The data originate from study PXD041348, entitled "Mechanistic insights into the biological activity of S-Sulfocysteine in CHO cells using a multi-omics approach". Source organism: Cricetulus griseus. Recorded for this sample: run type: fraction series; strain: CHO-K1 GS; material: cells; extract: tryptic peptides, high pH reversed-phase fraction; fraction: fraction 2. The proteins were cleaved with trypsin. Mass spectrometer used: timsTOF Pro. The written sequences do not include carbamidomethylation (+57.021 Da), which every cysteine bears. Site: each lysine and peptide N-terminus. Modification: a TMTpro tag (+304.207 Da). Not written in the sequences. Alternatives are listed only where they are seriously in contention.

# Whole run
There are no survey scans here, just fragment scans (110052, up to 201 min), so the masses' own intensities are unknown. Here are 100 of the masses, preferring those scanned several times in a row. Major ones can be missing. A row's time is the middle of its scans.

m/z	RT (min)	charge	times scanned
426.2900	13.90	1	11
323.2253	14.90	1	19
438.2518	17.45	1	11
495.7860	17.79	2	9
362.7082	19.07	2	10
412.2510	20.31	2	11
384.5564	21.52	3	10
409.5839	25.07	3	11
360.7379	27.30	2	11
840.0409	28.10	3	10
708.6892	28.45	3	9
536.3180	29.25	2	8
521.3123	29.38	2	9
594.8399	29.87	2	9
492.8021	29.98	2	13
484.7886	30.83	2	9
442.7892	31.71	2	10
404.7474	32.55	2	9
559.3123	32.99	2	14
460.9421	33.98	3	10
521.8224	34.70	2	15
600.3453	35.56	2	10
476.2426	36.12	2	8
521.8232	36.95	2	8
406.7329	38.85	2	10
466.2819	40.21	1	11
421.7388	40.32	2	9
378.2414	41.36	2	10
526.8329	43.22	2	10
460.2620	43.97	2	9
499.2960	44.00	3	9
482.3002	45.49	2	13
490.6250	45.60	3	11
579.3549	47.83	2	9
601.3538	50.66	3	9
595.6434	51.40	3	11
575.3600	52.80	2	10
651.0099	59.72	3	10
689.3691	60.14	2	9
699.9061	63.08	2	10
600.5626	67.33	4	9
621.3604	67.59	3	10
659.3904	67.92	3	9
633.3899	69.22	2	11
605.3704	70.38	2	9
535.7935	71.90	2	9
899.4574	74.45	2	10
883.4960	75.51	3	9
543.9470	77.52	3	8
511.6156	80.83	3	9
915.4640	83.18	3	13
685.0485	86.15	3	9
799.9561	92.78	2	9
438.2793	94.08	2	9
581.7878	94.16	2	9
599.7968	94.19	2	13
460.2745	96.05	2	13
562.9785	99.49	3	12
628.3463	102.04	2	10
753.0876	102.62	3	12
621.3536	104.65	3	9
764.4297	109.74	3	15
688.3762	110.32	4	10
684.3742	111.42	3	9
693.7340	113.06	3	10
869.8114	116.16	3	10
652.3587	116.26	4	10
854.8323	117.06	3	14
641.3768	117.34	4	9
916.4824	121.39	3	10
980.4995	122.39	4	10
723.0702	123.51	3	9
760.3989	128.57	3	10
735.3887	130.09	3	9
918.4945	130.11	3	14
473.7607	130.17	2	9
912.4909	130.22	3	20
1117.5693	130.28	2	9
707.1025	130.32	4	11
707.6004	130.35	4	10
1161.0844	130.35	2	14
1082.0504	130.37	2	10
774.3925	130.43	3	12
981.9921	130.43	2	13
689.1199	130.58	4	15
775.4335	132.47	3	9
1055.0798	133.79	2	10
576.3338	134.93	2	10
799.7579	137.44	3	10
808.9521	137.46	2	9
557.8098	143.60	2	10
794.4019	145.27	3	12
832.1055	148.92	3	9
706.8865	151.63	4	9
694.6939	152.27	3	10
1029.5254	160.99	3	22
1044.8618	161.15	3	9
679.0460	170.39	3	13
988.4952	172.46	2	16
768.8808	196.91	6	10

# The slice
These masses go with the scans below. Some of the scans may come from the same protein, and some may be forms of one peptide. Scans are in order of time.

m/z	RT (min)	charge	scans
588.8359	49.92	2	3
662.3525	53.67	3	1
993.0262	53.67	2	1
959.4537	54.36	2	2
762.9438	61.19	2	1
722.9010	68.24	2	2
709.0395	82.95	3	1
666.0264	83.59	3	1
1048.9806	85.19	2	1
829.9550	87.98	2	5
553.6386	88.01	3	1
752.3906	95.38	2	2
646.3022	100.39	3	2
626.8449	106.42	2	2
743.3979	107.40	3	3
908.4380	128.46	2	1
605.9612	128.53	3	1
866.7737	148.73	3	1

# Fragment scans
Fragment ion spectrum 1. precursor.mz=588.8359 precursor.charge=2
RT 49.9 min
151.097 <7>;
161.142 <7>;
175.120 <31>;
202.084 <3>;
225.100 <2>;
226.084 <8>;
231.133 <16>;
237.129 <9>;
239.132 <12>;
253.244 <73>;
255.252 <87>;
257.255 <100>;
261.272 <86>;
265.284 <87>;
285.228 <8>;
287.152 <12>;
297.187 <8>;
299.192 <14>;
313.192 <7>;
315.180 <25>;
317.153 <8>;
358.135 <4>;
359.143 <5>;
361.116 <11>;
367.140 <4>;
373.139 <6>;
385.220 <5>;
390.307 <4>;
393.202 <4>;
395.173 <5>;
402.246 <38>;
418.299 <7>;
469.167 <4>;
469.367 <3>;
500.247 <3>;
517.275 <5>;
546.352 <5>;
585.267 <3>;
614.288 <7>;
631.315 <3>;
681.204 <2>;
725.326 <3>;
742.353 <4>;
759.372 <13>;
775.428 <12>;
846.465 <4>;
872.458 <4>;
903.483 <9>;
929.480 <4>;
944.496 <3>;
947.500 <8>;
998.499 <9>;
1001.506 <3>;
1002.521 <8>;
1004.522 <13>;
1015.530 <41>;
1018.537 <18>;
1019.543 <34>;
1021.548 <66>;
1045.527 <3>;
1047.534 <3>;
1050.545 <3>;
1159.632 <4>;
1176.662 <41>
Ion assignments:
ion	m/z
y1 +R	175.120
y4 +AGV	402.246
y5 +D	517.275
y6 +N	631.315
y7 +Q	759.372
b1 +I	418.299
b2 +Q	546.352
b4 +ND	775.428
b5 +A	846.465
b6 +G	903.483
y4-NH3	385.220
y5-NH3	500.247
y6-NH3	614.288
y7-NH3	742.353
a1	390.307
p	1176.662
Top hit: IQNDAGVR (0.90)
Source protein: Far upstream element-binding protein 2 (Khsrp, A0A8C2QFZ8)

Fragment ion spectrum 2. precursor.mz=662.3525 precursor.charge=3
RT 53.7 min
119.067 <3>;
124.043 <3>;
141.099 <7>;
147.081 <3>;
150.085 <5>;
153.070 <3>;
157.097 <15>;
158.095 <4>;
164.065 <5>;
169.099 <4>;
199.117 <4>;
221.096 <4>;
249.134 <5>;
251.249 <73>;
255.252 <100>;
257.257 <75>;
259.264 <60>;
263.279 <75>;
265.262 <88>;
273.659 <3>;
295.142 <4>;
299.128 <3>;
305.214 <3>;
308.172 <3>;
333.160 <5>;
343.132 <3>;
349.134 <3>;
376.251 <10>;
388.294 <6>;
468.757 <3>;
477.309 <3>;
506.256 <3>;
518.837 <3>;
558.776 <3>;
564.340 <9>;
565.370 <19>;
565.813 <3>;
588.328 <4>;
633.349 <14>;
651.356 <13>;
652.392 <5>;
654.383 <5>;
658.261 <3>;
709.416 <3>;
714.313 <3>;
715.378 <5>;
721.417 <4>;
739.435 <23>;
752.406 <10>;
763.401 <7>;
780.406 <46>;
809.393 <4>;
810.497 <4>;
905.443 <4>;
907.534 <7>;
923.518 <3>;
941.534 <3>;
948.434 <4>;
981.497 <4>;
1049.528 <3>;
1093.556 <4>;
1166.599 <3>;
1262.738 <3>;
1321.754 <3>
Ion assignments:
ion	m/z
y2 +NK	565.370
y3 +S	652.392
y4 +S	739.435
y6 +PA	907.534
b1 +A	376.251
b2 +T	477.309
b3 +S	564.340
b4 +S	651.356
b5 +E	780.406
y4-H2O	721.417
b4-H2O	633.349
whole tag	305.214
Top hit: ATSSEPSNPASSNK (0.99)
Source protein: UBX domain-containing protein 4 (Ubxn4, G3GZQ8)

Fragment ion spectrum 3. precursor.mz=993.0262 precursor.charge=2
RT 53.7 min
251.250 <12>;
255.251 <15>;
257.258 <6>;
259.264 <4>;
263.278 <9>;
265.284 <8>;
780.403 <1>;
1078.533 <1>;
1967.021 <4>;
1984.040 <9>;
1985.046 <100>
Ion assignments:
ion	m/z
b5	780.403
b8 +PSN	1078.533
p	1985.046
Top hit: ATSSEPSNPASSNK (0.60)
Source protein: UBX domain-containing protein 4 (Ubxn4, G3GZQ8), if the peptide is right

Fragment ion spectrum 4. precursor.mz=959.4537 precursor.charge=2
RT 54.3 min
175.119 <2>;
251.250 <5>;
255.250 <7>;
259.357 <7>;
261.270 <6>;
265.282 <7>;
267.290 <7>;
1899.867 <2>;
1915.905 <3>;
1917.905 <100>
Ion assignments:
ion	m/z
y1 +R	175.119
p	1917.905
Top hit: AESCGNGNSTGYQIR (0.60)
Source protein: ATP-dependent DNA/RNA helicase DHX36 (Dhx36, A0A8C2M474), if the peptide is right

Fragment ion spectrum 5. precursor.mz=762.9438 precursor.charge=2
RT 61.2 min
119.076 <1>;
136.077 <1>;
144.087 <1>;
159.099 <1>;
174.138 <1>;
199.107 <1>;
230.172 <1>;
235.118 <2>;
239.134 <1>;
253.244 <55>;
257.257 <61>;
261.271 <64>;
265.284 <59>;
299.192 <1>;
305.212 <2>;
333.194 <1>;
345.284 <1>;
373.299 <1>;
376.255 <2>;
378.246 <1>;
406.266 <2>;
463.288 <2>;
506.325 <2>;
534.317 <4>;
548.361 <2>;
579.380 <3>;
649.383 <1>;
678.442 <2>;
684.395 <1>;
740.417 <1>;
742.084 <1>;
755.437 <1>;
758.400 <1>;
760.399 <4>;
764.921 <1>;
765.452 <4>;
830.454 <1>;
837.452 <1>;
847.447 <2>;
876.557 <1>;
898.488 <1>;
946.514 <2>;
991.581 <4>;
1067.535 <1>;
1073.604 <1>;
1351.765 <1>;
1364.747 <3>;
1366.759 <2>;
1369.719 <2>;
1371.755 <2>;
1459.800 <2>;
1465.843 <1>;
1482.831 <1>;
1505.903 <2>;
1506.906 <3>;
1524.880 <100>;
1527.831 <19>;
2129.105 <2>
Ion assignments:
ion	m/z
y2 +QK	579.380
y3 +V	678.442
y6 +PES	991.581
b1 +T	406.266
b2 +G	463.288
b3 +A	534.317
b6 +PES	847.447
b7 +V	946.514
a3	506.325
p	1524.880
whole tag	305.212
Top hit: TGAPESVQK (0.45)
Source protein: Far upstream element-binding protein 2 (Khsrp, A0A8C2QFZ8), if the peptide is right

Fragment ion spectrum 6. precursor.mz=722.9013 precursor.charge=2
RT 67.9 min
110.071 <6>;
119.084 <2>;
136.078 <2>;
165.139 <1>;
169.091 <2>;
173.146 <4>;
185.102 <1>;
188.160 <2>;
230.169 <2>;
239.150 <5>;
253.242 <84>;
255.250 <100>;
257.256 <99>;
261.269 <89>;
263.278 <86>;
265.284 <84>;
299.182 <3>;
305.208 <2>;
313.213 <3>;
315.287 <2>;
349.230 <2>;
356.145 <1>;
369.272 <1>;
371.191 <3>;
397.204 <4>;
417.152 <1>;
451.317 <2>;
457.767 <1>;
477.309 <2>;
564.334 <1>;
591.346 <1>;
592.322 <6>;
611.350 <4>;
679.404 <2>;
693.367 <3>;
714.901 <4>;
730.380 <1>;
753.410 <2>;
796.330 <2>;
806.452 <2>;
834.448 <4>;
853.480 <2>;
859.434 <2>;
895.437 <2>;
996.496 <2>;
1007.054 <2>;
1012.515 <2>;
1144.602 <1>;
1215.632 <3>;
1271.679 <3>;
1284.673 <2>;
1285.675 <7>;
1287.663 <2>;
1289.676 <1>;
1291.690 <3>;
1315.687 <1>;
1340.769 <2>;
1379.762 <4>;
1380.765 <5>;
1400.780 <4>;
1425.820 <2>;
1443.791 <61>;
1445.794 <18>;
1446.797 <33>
Ion assignments:
ion	m/z
y1 +K	451.317
y2 +C	611.350
y4 +EI	853.480
b3 +TAD	592.322
b5 +EI	834.448
a3	564.334
a5	806.452
Top hit: TADEICK (0.80)
Source protein: Formin-like 2 (Fmnl2, A0A8C2N199), if the peptide is right

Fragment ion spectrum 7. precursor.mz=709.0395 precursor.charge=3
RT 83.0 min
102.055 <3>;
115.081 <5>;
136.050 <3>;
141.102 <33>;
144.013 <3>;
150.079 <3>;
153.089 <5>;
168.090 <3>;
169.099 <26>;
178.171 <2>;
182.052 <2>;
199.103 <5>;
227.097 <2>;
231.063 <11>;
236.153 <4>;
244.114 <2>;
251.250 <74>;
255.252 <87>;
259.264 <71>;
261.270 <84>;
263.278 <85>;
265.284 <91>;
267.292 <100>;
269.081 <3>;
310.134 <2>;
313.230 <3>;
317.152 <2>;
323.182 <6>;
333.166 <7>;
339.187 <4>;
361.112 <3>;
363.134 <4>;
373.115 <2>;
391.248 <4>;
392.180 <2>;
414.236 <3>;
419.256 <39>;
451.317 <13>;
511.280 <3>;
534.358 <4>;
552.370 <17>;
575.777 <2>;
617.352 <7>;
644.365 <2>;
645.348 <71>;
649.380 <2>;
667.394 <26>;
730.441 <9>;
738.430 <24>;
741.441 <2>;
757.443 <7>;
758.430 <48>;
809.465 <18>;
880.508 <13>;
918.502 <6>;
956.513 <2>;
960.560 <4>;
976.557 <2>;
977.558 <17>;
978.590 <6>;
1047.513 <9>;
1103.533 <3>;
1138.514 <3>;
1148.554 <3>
Ion assignments:
ion	m/z
y1 +K	451.317
y2 +T	552.370
y3 +D	667.394
y4 +A	738.430
y5 +A	809.465
y6 +A	880.508
y7 +P	977.558
b1 +N	419.256
b3 +PE	645.348
b4 +L	758.430
b6 +CE	1047.513
b7 +T	1148.554
y2-H2O	534.358
y3-H2O	649.380
a3	617.352
a4	730.441
imm. E	102.055
Top hit: NPELCETPAAADTK (0.99)
Source protein: UBX domain-containing protein 4 (Ubxn4, G3GZQ8)

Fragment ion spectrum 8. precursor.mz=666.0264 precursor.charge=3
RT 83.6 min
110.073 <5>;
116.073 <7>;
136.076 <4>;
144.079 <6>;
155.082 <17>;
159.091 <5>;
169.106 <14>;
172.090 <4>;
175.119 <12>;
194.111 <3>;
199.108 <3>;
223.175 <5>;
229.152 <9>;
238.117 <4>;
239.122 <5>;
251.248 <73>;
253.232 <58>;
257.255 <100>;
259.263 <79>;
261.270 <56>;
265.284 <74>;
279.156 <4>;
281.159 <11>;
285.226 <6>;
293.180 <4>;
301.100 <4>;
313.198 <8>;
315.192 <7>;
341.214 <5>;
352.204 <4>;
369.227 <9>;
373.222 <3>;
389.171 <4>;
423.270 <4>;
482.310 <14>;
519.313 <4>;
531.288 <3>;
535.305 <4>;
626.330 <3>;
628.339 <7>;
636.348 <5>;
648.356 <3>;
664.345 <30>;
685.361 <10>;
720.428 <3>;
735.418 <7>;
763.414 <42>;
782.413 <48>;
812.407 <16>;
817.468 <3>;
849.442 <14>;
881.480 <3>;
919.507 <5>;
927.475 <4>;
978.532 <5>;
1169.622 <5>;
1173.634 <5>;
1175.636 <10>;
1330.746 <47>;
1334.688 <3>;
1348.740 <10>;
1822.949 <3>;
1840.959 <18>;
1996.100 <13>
Ion assignments:
ion	m/z
y1 +R	175.119
y3 +PT	373.222
y5 +GT	531.288
y6 +P	628.339
y7 +G	685.361
y8 +P	782.413
y9 +V	881.480
y10 +P	978.532
b2 +TE	535.305
b3 +E	664.345
b4 +V	763.414
a3	636.348
a4	735.418
Top hit: TEEVPASPVPGPGTPTR (0.99)
Source protein: TBC1 domain family member 10B (H671_3g10919, A0A061I7K6)

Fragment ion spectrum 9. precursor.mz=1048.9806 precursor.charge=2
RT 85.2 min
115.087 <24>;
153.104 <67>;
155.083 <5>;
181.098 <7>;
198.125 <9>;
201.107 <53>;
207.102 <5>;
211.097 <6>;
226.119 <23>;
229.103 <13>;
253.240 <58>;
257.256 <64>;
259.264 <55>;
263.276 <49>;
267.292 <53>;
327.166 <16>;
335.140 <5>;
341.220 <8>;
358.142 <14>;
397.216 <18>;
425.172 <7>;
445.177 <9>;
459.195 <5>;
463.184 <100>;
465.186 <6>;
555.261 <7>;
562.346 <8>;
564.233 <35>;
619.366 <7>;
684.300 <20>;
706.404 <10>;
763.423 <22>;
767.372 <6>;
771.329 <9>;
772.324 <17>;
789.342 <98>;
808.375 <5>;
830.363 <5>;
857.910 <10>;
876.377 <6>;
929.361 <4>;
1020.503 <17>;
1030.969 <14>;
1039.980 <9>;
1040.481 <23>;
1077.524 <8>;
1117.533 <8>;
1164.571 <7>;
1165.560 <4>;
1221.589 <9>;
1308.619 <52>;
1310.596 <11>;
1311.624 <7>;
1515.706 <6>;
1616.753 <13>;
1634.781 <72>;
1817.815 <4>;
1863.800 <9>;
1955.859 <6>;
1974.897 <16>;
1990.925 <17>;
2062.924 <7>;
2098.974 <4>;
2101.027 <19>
Ion assignments:
ion	m/z
y4	463.184
y5 +T	564.233
y7 +PQ	789.342
y8 +S	876.377
b3 +GLS	562.346
b4 +G	619.366
b5 +S	706.404
b6 +G	763.423
b8 +PC	1020.503
b9 +G	1077.524
b10 +S	1164.571
b11 +G	1221.589
b12 +S	1308.619
b15 +PQT	1634.781
y4-H2O	445.177
y7-H2O	771.329
y7-NH3	772.324
b14-H2O	1515.706
b15-H2O	1616.753
b18-NH3	1974.897
p-H2O²⁺	1039.980
p-NH3²⁺	1040.481
GP internal	155.083
PQ-CO internal	198.125
PQ internal	226.119
PQT internal	327.166
PME internal	358.142
PQTPM internal	555.261
PQTPME internal	684.300
Top hit: GLSGSGPCGSGSPQTPMES (0.99)
Source protein: Periodic tryptophan protein 1 homolog (H671_1g2843, A0A061IIE8)

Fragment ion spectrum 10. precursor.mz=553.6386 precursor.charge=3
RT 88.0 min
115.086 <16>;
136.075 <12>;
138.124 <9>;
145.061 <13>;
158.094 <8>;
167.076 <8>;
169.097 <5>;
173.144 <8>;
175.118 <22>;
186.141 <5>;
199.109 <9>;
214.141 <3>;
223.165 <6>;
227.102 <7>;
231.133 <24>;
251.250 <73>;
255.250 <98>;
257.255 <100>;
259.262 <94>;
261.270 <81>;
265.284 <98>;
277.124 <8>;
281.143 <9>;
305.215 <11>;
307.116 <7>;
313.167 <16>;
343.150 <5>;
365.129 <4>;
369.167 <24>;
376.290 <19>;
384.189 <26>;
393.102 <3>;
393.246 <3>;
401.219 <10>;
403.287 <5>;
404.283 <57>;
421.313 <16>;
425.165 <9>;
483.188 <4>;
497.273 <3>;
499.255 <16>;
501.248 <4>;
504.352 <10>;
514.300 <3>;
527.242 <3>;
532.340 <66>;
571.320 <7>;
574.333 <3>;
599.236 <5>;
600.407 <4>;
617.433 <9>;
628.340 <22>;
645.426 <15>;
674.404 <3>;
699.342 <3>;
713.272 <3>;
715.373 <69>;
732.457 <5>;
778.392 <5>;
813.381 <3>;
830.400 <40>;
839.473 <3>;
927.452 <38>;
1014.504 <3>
Ion assignments:
ion	m/z
y1 +R	175.118
y4 +LPE	514.300
y5 +G	571.320
y6 +G	628.340
y7 +S	715.373
y8 +D	830.400
y9 +P	927.452
b1 +V	404.283
b2 +Q	532.340
b3 +I	645.426
b4 +S	732.457
y1-NH3	158.094
y3-NH3	384.189
y4-NH3	497.273
y8-NH3	813.381
a1	376.290
a3	617.433
PDSGGL internal	527.242
whole tag	305.215
Top hit: VQISPDSGGLPER (0.99)
Source protein: Far upstream element-binding protein 2 (Khsrp, A0A8C2QFZ8)

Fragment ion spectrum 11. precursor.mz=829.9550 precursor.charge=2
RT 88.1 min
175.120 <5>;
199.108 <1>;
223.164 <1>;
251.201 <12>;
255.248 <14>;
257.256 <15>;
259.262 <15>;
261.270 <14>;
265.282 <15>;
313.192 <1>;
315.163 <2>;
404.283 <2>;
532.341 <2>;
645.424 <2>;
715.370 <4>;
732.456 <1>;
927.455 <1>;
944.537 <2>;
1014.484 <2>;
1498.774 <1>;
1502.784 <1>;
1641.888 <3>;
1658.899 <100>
Same neutral mass as scan 10, at another charge and at about the same time. Recurring here: that scan's b1, b2, b3, b4, y1, y7 and y9.
Ion assignments:
ion	m/z
y1 +R	175.120
y7	715.370
y9 +PD	927.455
y10 +S	1014.484
b1 +V	404.283
b2 +Q	532.341
b3 +I	645.424
b4 +S	732.456
b6 +PD	944.537
p	1658.899
Top hit: VQISPDSGGLPER (0.90)
Source protein: Far upstream element-binding protein 2 (Khsrp, A0A8C2QFZ8)

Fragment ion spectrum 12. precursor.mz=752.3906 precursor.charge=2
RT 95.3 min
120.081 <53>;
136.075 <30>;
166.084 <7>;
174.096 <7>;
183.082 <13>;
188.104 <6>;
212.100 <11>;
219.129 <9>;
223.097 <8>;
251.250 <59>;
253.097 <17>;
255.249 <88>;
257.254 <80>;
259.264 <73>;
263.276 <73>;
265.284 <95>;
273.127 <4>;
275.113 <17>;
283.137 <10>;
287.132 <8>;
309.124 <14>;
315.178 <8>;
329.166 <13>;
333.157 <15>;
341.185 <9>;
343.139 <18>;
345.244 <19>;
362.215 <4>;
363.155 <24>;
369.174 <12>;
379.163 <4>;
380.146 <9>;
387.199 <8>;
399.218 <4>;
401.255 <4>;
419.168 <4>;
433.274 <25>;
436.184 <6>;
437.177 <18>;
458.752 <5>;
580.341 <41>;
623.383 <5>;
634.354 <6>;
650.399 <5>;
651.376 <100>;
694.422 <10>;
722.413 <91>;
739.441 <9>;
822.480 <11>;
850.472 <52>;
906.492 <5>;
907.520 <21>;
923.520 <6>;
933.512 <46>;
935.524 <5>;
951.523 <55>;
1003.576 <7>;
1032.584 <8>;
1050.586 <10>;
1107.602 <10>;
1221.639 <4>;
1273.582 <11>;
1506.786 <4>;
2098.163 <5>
Ion assignments:
ion	m/z
b1 +Q	433.274
b2 +F	580.341
b3 +A	651.376
b4 +A	722.413
b5 +Q	850.472
b6 +T	951.523
b7 +V	1050.586
b8 +G	1107.602
b9 +N	1221.639
y3-H2O	379.163
y3-NH3	380.146
y4-H2O	436.184
b3-NH3	634.354
b6-H2O	933.512
b7-H2O	1032.584
a3	623.383
a4	694.422
a5	822.480
a6	923.520
imm. F	120.081
imm. Y	136.075
Top hit: QFAAQTVGNTY (0.99)
Source protein: UBX domain-containing protein 4 (Ubxn4, G3GZQ8)

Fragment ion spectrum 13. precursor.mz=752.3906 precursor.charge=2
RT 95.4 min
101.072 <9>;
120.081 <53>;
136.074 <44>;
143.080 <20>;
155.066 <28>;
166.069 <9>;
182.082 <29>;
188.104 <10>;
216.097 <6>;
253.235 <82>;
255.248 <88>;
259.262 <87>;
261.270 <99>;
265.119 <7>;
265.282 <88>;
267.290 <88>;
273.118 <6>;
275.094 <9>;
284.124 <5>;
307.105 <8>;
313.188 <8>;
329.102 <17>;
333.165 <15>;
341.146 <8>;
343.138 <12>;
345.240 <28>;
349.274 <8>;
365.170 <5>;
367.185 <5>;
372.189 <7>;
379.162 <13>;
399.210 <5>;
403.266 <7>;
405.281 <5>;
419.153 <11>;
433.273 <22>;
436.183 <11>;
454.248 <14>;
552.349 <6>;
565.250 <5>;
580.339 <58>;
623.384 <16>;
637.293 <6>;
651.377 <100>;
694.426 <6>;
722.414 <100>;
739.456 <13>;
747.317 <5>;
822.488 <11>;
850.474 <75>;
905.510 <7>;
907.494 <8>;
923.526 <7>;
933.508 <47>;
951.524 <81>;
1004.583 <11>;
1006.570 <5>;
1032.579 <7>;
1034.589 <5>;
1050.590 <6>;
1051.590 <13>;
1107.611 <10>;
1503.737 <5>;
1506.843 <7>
The same precursor as scan 12 and at about the same time. The peaks in common include that scan's b1, b2, b3, b4, b5, b6, b7 and b8.
Ion assignments:
ion	m/z
y1 +Y	182.082
b1 +Q	433.273
b2 +F	580.339
b3 +A	651.377
b4 +A	722.414
b5 +Q	850.474
b6 +T	951.524
b7 +V	1050.590
b8 +G	1107.611
y2-H2O	265.119
y3-H2O	379.162
y4-H2O	436.183
b6-H2O	933.508
b7-H2O	1032.579
a1	405.281
a2	552.349
a3	623.384
a6	923.526
AA internal	143.080
NT-CO internal	188.104
NT internal	216.097
GNT internal	273.118
AAQT internal	372.189
imm. Q	101.072
imm. F	120.081
imm. Y	136.074
Top hit: QFAAQTVGNTY (0.99)
Source protein: UBX domain-containing protein 4 (Ubxn4, G3GZQ8)

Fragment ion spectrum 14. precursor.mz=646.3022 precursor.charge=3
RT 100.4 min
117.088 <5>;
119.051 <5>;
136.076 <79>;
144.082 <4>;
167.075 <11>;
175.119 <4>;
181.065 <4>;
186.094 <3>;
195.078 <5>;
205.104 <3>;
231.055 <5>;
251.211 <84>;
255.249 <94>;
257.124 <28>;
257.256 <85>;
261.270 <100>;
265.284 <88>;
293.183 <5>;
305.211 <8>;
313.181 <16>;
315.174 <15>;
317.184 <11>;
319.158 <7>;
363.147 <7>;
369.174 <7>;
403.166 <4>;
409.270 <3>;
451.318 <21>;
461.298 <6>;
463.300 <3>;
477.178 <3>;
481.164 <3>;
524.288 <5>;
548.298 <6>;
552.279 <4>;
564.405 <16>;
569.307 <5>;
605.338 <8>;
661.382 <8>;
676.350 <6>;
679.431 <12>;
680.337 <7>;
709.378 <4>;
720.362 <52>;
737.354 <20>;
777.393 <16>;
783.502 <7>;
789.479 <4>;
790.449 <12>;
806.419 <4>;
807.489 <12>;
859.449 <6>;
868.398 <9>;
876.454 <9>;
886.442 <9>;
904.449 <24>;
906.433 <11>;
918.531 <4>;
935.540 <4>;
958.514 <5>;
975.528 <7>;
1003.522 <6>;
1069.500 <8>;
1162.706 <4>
Ion assignments:
ion	m/z
y1 +R	175.119
y5	676.350
y6 +T	777.393
y7 +E	906.433
y8 +Y	1069.500
b2 +SC	552.279
b3 +Q	680.337
b4 +G	737.354
b5 +M	868.398
a2	524.288
imm. Y	136.076
Top hit: SCQGMYETMEQLR (0.99)
Source protein: TBC1 domain family member 10B (H671_3g10919, A0A061I7K6)

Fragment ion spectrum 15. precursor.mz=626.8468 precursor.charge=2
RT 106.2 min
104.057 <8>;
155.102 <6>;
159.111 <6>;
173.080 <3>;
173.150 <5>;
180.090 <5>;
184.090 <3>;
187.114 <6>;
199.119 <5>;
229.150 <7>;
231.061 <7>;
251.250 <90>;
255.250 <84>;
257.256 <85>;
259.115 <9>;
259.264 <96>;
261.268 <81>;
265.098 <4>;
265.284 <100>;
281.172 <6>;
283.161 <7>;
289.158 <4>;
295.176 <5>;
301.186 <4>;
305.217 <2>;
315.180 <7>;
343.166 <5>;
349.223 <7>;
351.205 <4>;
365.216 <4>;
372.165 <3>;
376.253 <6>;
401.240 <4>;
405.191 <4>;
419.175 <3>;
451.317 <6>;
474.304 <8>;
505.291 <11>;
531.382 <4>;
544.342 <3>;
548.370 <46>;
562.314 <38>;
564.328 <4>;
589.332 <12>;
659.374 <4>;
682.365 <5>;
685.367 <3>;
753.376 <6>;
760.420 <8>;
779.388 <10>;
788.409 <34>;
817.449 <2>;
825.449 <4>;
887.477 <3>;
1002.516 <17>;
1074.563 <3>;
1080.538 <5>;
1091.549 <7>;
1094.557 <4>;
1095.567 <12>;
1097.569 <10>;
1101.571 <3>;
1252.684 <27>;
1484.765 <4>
Ion assignments:
ion	m/z
y4	474.304
y5 +D	589.332
y7 +LD	817.449
b4	779.388
p	1252.684
whole tag	305.217
Top hit: MLDDIVSR (0.35)
Source protein: Far upstream element-binding protein 2 (Khsrp, A0A8C2QFZ8), if the peptide is right

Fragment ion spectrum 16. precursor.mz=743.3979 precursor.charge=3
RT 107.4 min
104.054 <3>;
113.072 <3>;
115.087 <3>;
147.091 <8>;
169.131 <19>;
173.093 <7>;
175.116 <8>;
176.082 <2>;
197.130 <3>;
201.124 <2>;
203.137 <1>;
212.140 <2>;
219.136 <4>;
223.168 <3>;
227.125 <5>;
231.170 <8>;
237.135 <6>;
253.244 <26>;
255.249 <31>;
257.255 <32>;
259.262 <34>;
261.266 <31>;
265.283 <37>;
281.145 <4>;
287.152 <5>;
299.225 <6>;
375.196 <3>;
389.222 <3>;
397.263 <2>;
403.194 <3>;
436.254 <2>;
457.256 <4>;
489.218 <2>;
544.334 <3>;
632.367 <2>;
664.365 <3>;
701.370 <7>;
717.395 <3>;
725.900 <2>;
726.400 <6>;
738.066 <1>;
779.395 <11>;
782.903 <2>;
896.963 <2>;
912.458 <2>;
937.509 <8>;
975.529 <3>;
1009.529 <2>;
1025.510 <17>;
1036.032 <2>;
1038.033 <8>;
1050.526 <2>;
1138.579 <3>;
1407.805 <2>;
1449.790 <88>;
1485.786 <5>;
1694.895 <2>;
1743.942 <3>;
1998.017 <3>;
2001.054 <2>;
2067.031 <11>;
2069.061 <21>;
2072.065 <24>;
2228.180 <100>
Ion assignments:
ion	m/z
y1 +R	175.116
y5	457.256
y7 +PF	701.370
y14	1449.790
y15²⁺ +D	782.903
y17²⁺ +VE	896.963
b1 +M	436.254
b3 +VE	664.365
b4 +D	779.395
b6 +PV	975.529
y9-NH3	937.509
p	2228.180
imm. M	104.054
Top hit: MVEDPVVEAPRPFPAGGR (0.90)
Source protein: Alpha-L-iduronidase isoform X2 (Idua, A0A9J7JY68)

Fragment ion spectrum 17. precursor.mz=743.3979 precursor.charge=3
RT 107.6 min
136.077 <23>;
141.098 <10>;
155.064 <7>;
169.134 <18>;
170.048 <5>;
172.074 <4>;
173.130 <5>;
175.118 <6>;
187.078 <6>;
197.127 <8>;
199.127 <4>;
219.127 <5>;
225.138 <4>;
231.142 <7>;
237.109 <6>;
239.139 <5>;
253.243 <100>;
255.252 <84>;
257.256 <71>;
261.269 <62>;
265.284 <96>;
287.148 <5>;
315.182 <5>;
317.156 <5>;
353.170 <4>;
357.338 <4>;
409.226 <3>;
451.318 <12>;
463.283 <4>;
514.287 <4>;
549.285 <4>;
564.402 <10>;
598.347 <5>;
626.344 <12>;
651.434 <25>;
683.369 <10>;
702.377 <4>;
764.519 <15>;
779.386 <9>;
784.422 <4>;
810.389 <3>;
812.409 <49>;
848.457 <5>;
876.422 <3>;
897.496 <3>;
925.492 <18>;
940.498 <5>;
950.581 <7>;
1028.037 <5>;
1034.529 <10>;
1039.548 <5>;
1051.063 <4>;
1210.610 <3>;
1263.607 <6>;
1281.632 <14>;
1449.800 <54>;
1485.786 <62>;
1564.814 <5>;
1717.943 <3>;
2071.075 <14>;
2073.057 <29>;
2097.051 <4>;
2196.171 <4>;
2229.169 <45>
Same precursor as scan 16 and at about the same time. Shared peaks include scan 16's b4, y1 and y14.
Ion assignments:
ion	m/z
y1 +R	175.118
y14	1449.800
y15 +D	1564.814
b4	779.386
Top hit: MVEDPVVEAPRPFPAGGR (0.60)
Source protein: Alpha-L-iduronidase isoform X2 (Idua, A0A9J7JY68), if the peptide is right

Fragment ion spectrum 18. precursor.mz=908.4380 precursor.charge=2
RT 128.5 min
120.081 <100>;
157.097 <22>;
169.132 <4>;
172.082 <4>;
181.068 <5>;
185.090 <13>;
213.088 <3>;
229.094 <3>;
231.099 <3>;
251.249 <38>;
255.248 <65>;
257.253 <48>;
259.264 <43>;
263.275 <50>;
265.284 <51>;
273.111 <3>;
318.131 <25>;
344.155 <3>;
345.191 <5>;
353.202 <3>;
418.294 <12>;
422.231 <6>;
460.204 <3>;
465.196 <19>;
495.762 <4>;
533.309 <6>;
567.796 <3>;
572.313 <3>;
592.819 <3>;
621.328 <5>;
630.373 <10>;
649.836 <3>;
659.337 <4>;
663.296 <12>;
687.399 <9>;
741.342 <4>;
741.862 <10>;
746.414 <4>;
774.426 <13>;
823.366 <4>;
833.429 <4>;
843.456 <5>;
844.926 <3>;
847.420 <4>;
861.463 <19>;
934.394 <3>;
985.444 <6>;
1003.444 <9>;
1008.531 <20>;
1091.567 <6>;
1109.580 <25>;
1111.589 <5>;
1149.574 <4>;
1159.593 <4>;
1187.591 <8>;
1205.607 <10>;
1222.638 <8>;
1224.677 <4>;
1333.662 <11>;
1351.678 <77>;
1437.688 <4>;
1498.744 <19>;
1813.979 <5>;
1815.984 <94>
Ion assignments:
ion	m/z
y3 +PSD	318.131
y4 +F	465.196
b1 +L	418.294
b3 +PD	630.373
b4 +G	687.399
b5 +S	774.426
b6 +S	861.463
b7 +F	1008.531
b8 +T	1109.580
b10 +NQ	1351.678
b11 +F	1498.744
b6-H2O	843.456
b8-H2O	1091.567
b9-H2O	1205.607
b10-H2O	1333.662
TNQ internal	344.155
imm. F	120.081
Top hit: LPDGSSFTNQFPSD (0.99)
Source protein: UBX domain-containing protein 4 (Ubxn4, G3GZQ8)

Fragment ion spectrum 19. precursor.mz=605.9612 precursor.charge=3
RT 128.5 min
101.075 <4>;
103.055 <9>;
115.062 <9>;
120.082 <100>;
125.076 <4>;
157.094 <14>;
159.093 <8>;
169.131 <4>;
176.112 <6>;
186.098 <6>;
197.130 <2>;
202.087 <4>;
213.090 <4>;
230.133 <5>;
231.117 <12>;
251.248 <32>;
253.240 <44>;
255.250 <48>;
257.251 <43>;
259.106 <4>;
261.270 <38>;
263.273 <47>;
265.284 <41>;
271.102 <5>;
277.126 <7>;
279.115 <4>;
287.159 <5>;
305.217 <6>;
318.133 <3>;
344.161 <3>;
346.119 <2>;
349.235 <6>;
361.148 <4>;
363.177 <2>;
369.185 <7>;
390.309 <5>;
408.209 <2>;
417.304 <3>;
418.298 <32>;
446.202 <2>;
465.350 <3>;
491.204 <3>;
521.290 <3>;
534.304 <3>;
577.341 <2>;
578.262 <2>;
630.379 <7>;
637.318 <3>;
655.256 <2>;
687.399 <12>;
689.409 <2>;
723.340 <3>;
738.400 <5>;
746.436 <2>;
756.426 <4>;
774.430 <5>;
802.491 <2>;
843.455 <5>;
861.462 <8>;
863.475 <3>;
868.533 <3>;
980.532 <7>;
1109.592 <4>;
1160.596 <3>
Same neutral mass as scan 18, in a different charge state and at about the same time. The peaks in common include scan 18's b1, b3, b4, b5, b6 and y3.
Ion assignments:
ion	m/z
y3 +PSD	318.133
b1 +L	418.298
b3 +PD	630.379
b4 +G	687.399
b5 +S	774.430
b6 +S	861.462
b5-H2O	756.426
b6-H2O	843.455
a5	746.436
imm. F	120.082
Top hit: LPDGSSFTNQFPSD (0.90)
Source protein: UBX domain-containing protein 4 (Ubxn4, G3GZQ8)

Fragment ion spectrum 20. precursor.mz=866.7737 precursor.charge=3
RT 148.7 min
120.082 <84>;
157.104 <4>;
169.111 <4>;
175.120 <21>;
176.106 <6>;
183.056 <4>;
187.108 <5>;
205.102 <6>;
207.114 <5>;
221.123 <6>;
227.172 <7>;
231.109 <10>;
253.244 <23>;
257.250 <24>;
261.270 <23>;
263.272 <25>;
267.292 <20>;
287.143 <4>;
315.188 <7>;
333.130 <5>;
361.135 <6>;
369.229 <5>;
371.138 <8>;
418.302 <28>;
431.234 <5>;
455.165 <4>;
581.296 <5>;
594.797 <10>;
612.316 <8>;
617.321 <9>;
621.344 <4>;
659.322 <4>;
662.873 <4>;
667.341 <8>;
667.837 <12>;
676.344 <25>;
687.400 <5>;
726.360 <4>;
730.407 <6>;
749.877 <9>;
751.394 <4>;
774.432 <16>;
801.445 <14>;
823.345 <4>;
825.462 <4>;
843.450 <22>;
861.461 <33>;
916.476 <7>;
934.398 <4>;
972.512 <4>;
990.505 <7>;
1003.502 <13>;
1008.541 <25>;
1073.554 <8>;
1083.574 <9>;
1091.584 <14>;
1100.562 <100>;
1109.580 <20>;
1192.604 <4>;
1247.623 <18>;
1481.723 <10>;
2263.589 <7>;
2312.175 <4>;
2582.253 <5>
Against scan 19, this peptide measures about 782.44 Da heavier. The peaks in common include that scan's b1, b4, b5 and b6. Shifted by that mass: that scan's y3 to 1100.562 (y10 here).
Ion assignments:
ion	m/z
y1 +R	175.120
y5	617.321
y6 +L	730.407
y7 +A	801.445
y8 +D	916.476
y9 +S	1003.502
y10 +P	1100.562
y11 +F	1247.623
b1 +L	418.302
b4 +PDG	687.400
b5 +S	774.432
b6 +S	861.461
b7 +F	1008.541
b8 +T	1109.580
b6-H2O	843.450
b7-H2O	990.505
b8-H2O	1091.584
b11-NH3	1481.723
imm. F	120.082
Top hit: LPDGSSFTNQFPSDALLEEAR (0.99)
Source protein: UBX domain-containing protein 4 (Ubxn4, G3GZQ8)

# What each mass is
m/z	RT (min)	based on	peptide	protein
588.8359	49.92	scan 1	IQNDAGVR	Khsrp
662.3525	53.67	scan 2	ATSSEPSNPASSNK	Ubxn4
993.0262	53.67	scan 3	ATSSEPSNPASSNK (uncertain)	Ubxn4, if the peptide is right
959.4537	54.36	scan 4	AESCGNGNSTGYQIR (uncertain)	Dhx36, if the peptide is right
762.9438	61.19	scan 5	TGAPESVQK (only a guess)	Khsrp, if the peptide is right
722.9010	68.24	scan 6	TADEICK (uncertain)	Fmnl2, if the peptide is right
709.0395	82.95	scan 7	NPELCETPAAADTK	Ubxn4
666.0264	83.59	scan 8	TEEVPASPVPGPGTPTR	TBC1 domain family member 10B (A0A061I7K6)
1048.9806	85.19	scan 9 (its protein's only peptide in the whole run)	GLSGSGPCGSGSPQTPMES	Periodic tryptophan protein 1 homolog (A0A061IIE8) (rests on one peptide)
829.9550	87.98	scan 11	VQISPDSGGLPER	Khsrp
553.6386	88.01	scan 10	VQISPDSGGLPER	Khsrp
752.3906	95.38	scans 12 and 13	QFAAQTVGNTY	Ubxn4
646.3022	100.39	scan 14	SCQGMYETMEQLR	TBC1 domain family member 10B (A0A061I7K6)
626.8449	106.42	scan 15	MLDDIVSR (only a guess)	Khsrp, if the peptide is right
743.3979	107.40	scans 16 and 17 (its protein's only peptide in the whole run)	MVEDPVVEAPRPFPAGGR	Idua (rests on one peptide)
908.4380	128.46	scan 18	LPDGSSFTNQFPSD	Ubxn4
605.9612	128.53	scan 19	LPDGSSFTNQFPSD	Ubxn4
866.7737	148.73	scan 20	LPDGSSFTNQFPSDALLEEAR	Ubxn4

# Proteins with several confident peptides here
- Scans 1, 10 and 11: 2 peptides of Far upstream element-binding protein 2 (Khsrp, A0A8C2QFZ8). These scans cover residues 179-191 and 349-356 of its 721 residues. Scans 5 and 15 may belong here too.
- Scans 2, 7, 12, 13, 18, 19 and 20: 5 peptides of UBX domain-containing protein 4 (Ubxn4, G3GZQ8). These scans cover residues 150-163, 324-355 and 444-457 of its 506 residues. Scan 3 may belong here too.
- Scans 8 and 14: 2 peptides of TBC1 domain family member 10B (H671_3g10919, A0A061I7K6). These scans cover residues 111-127 and 558-570 of its 792 residues.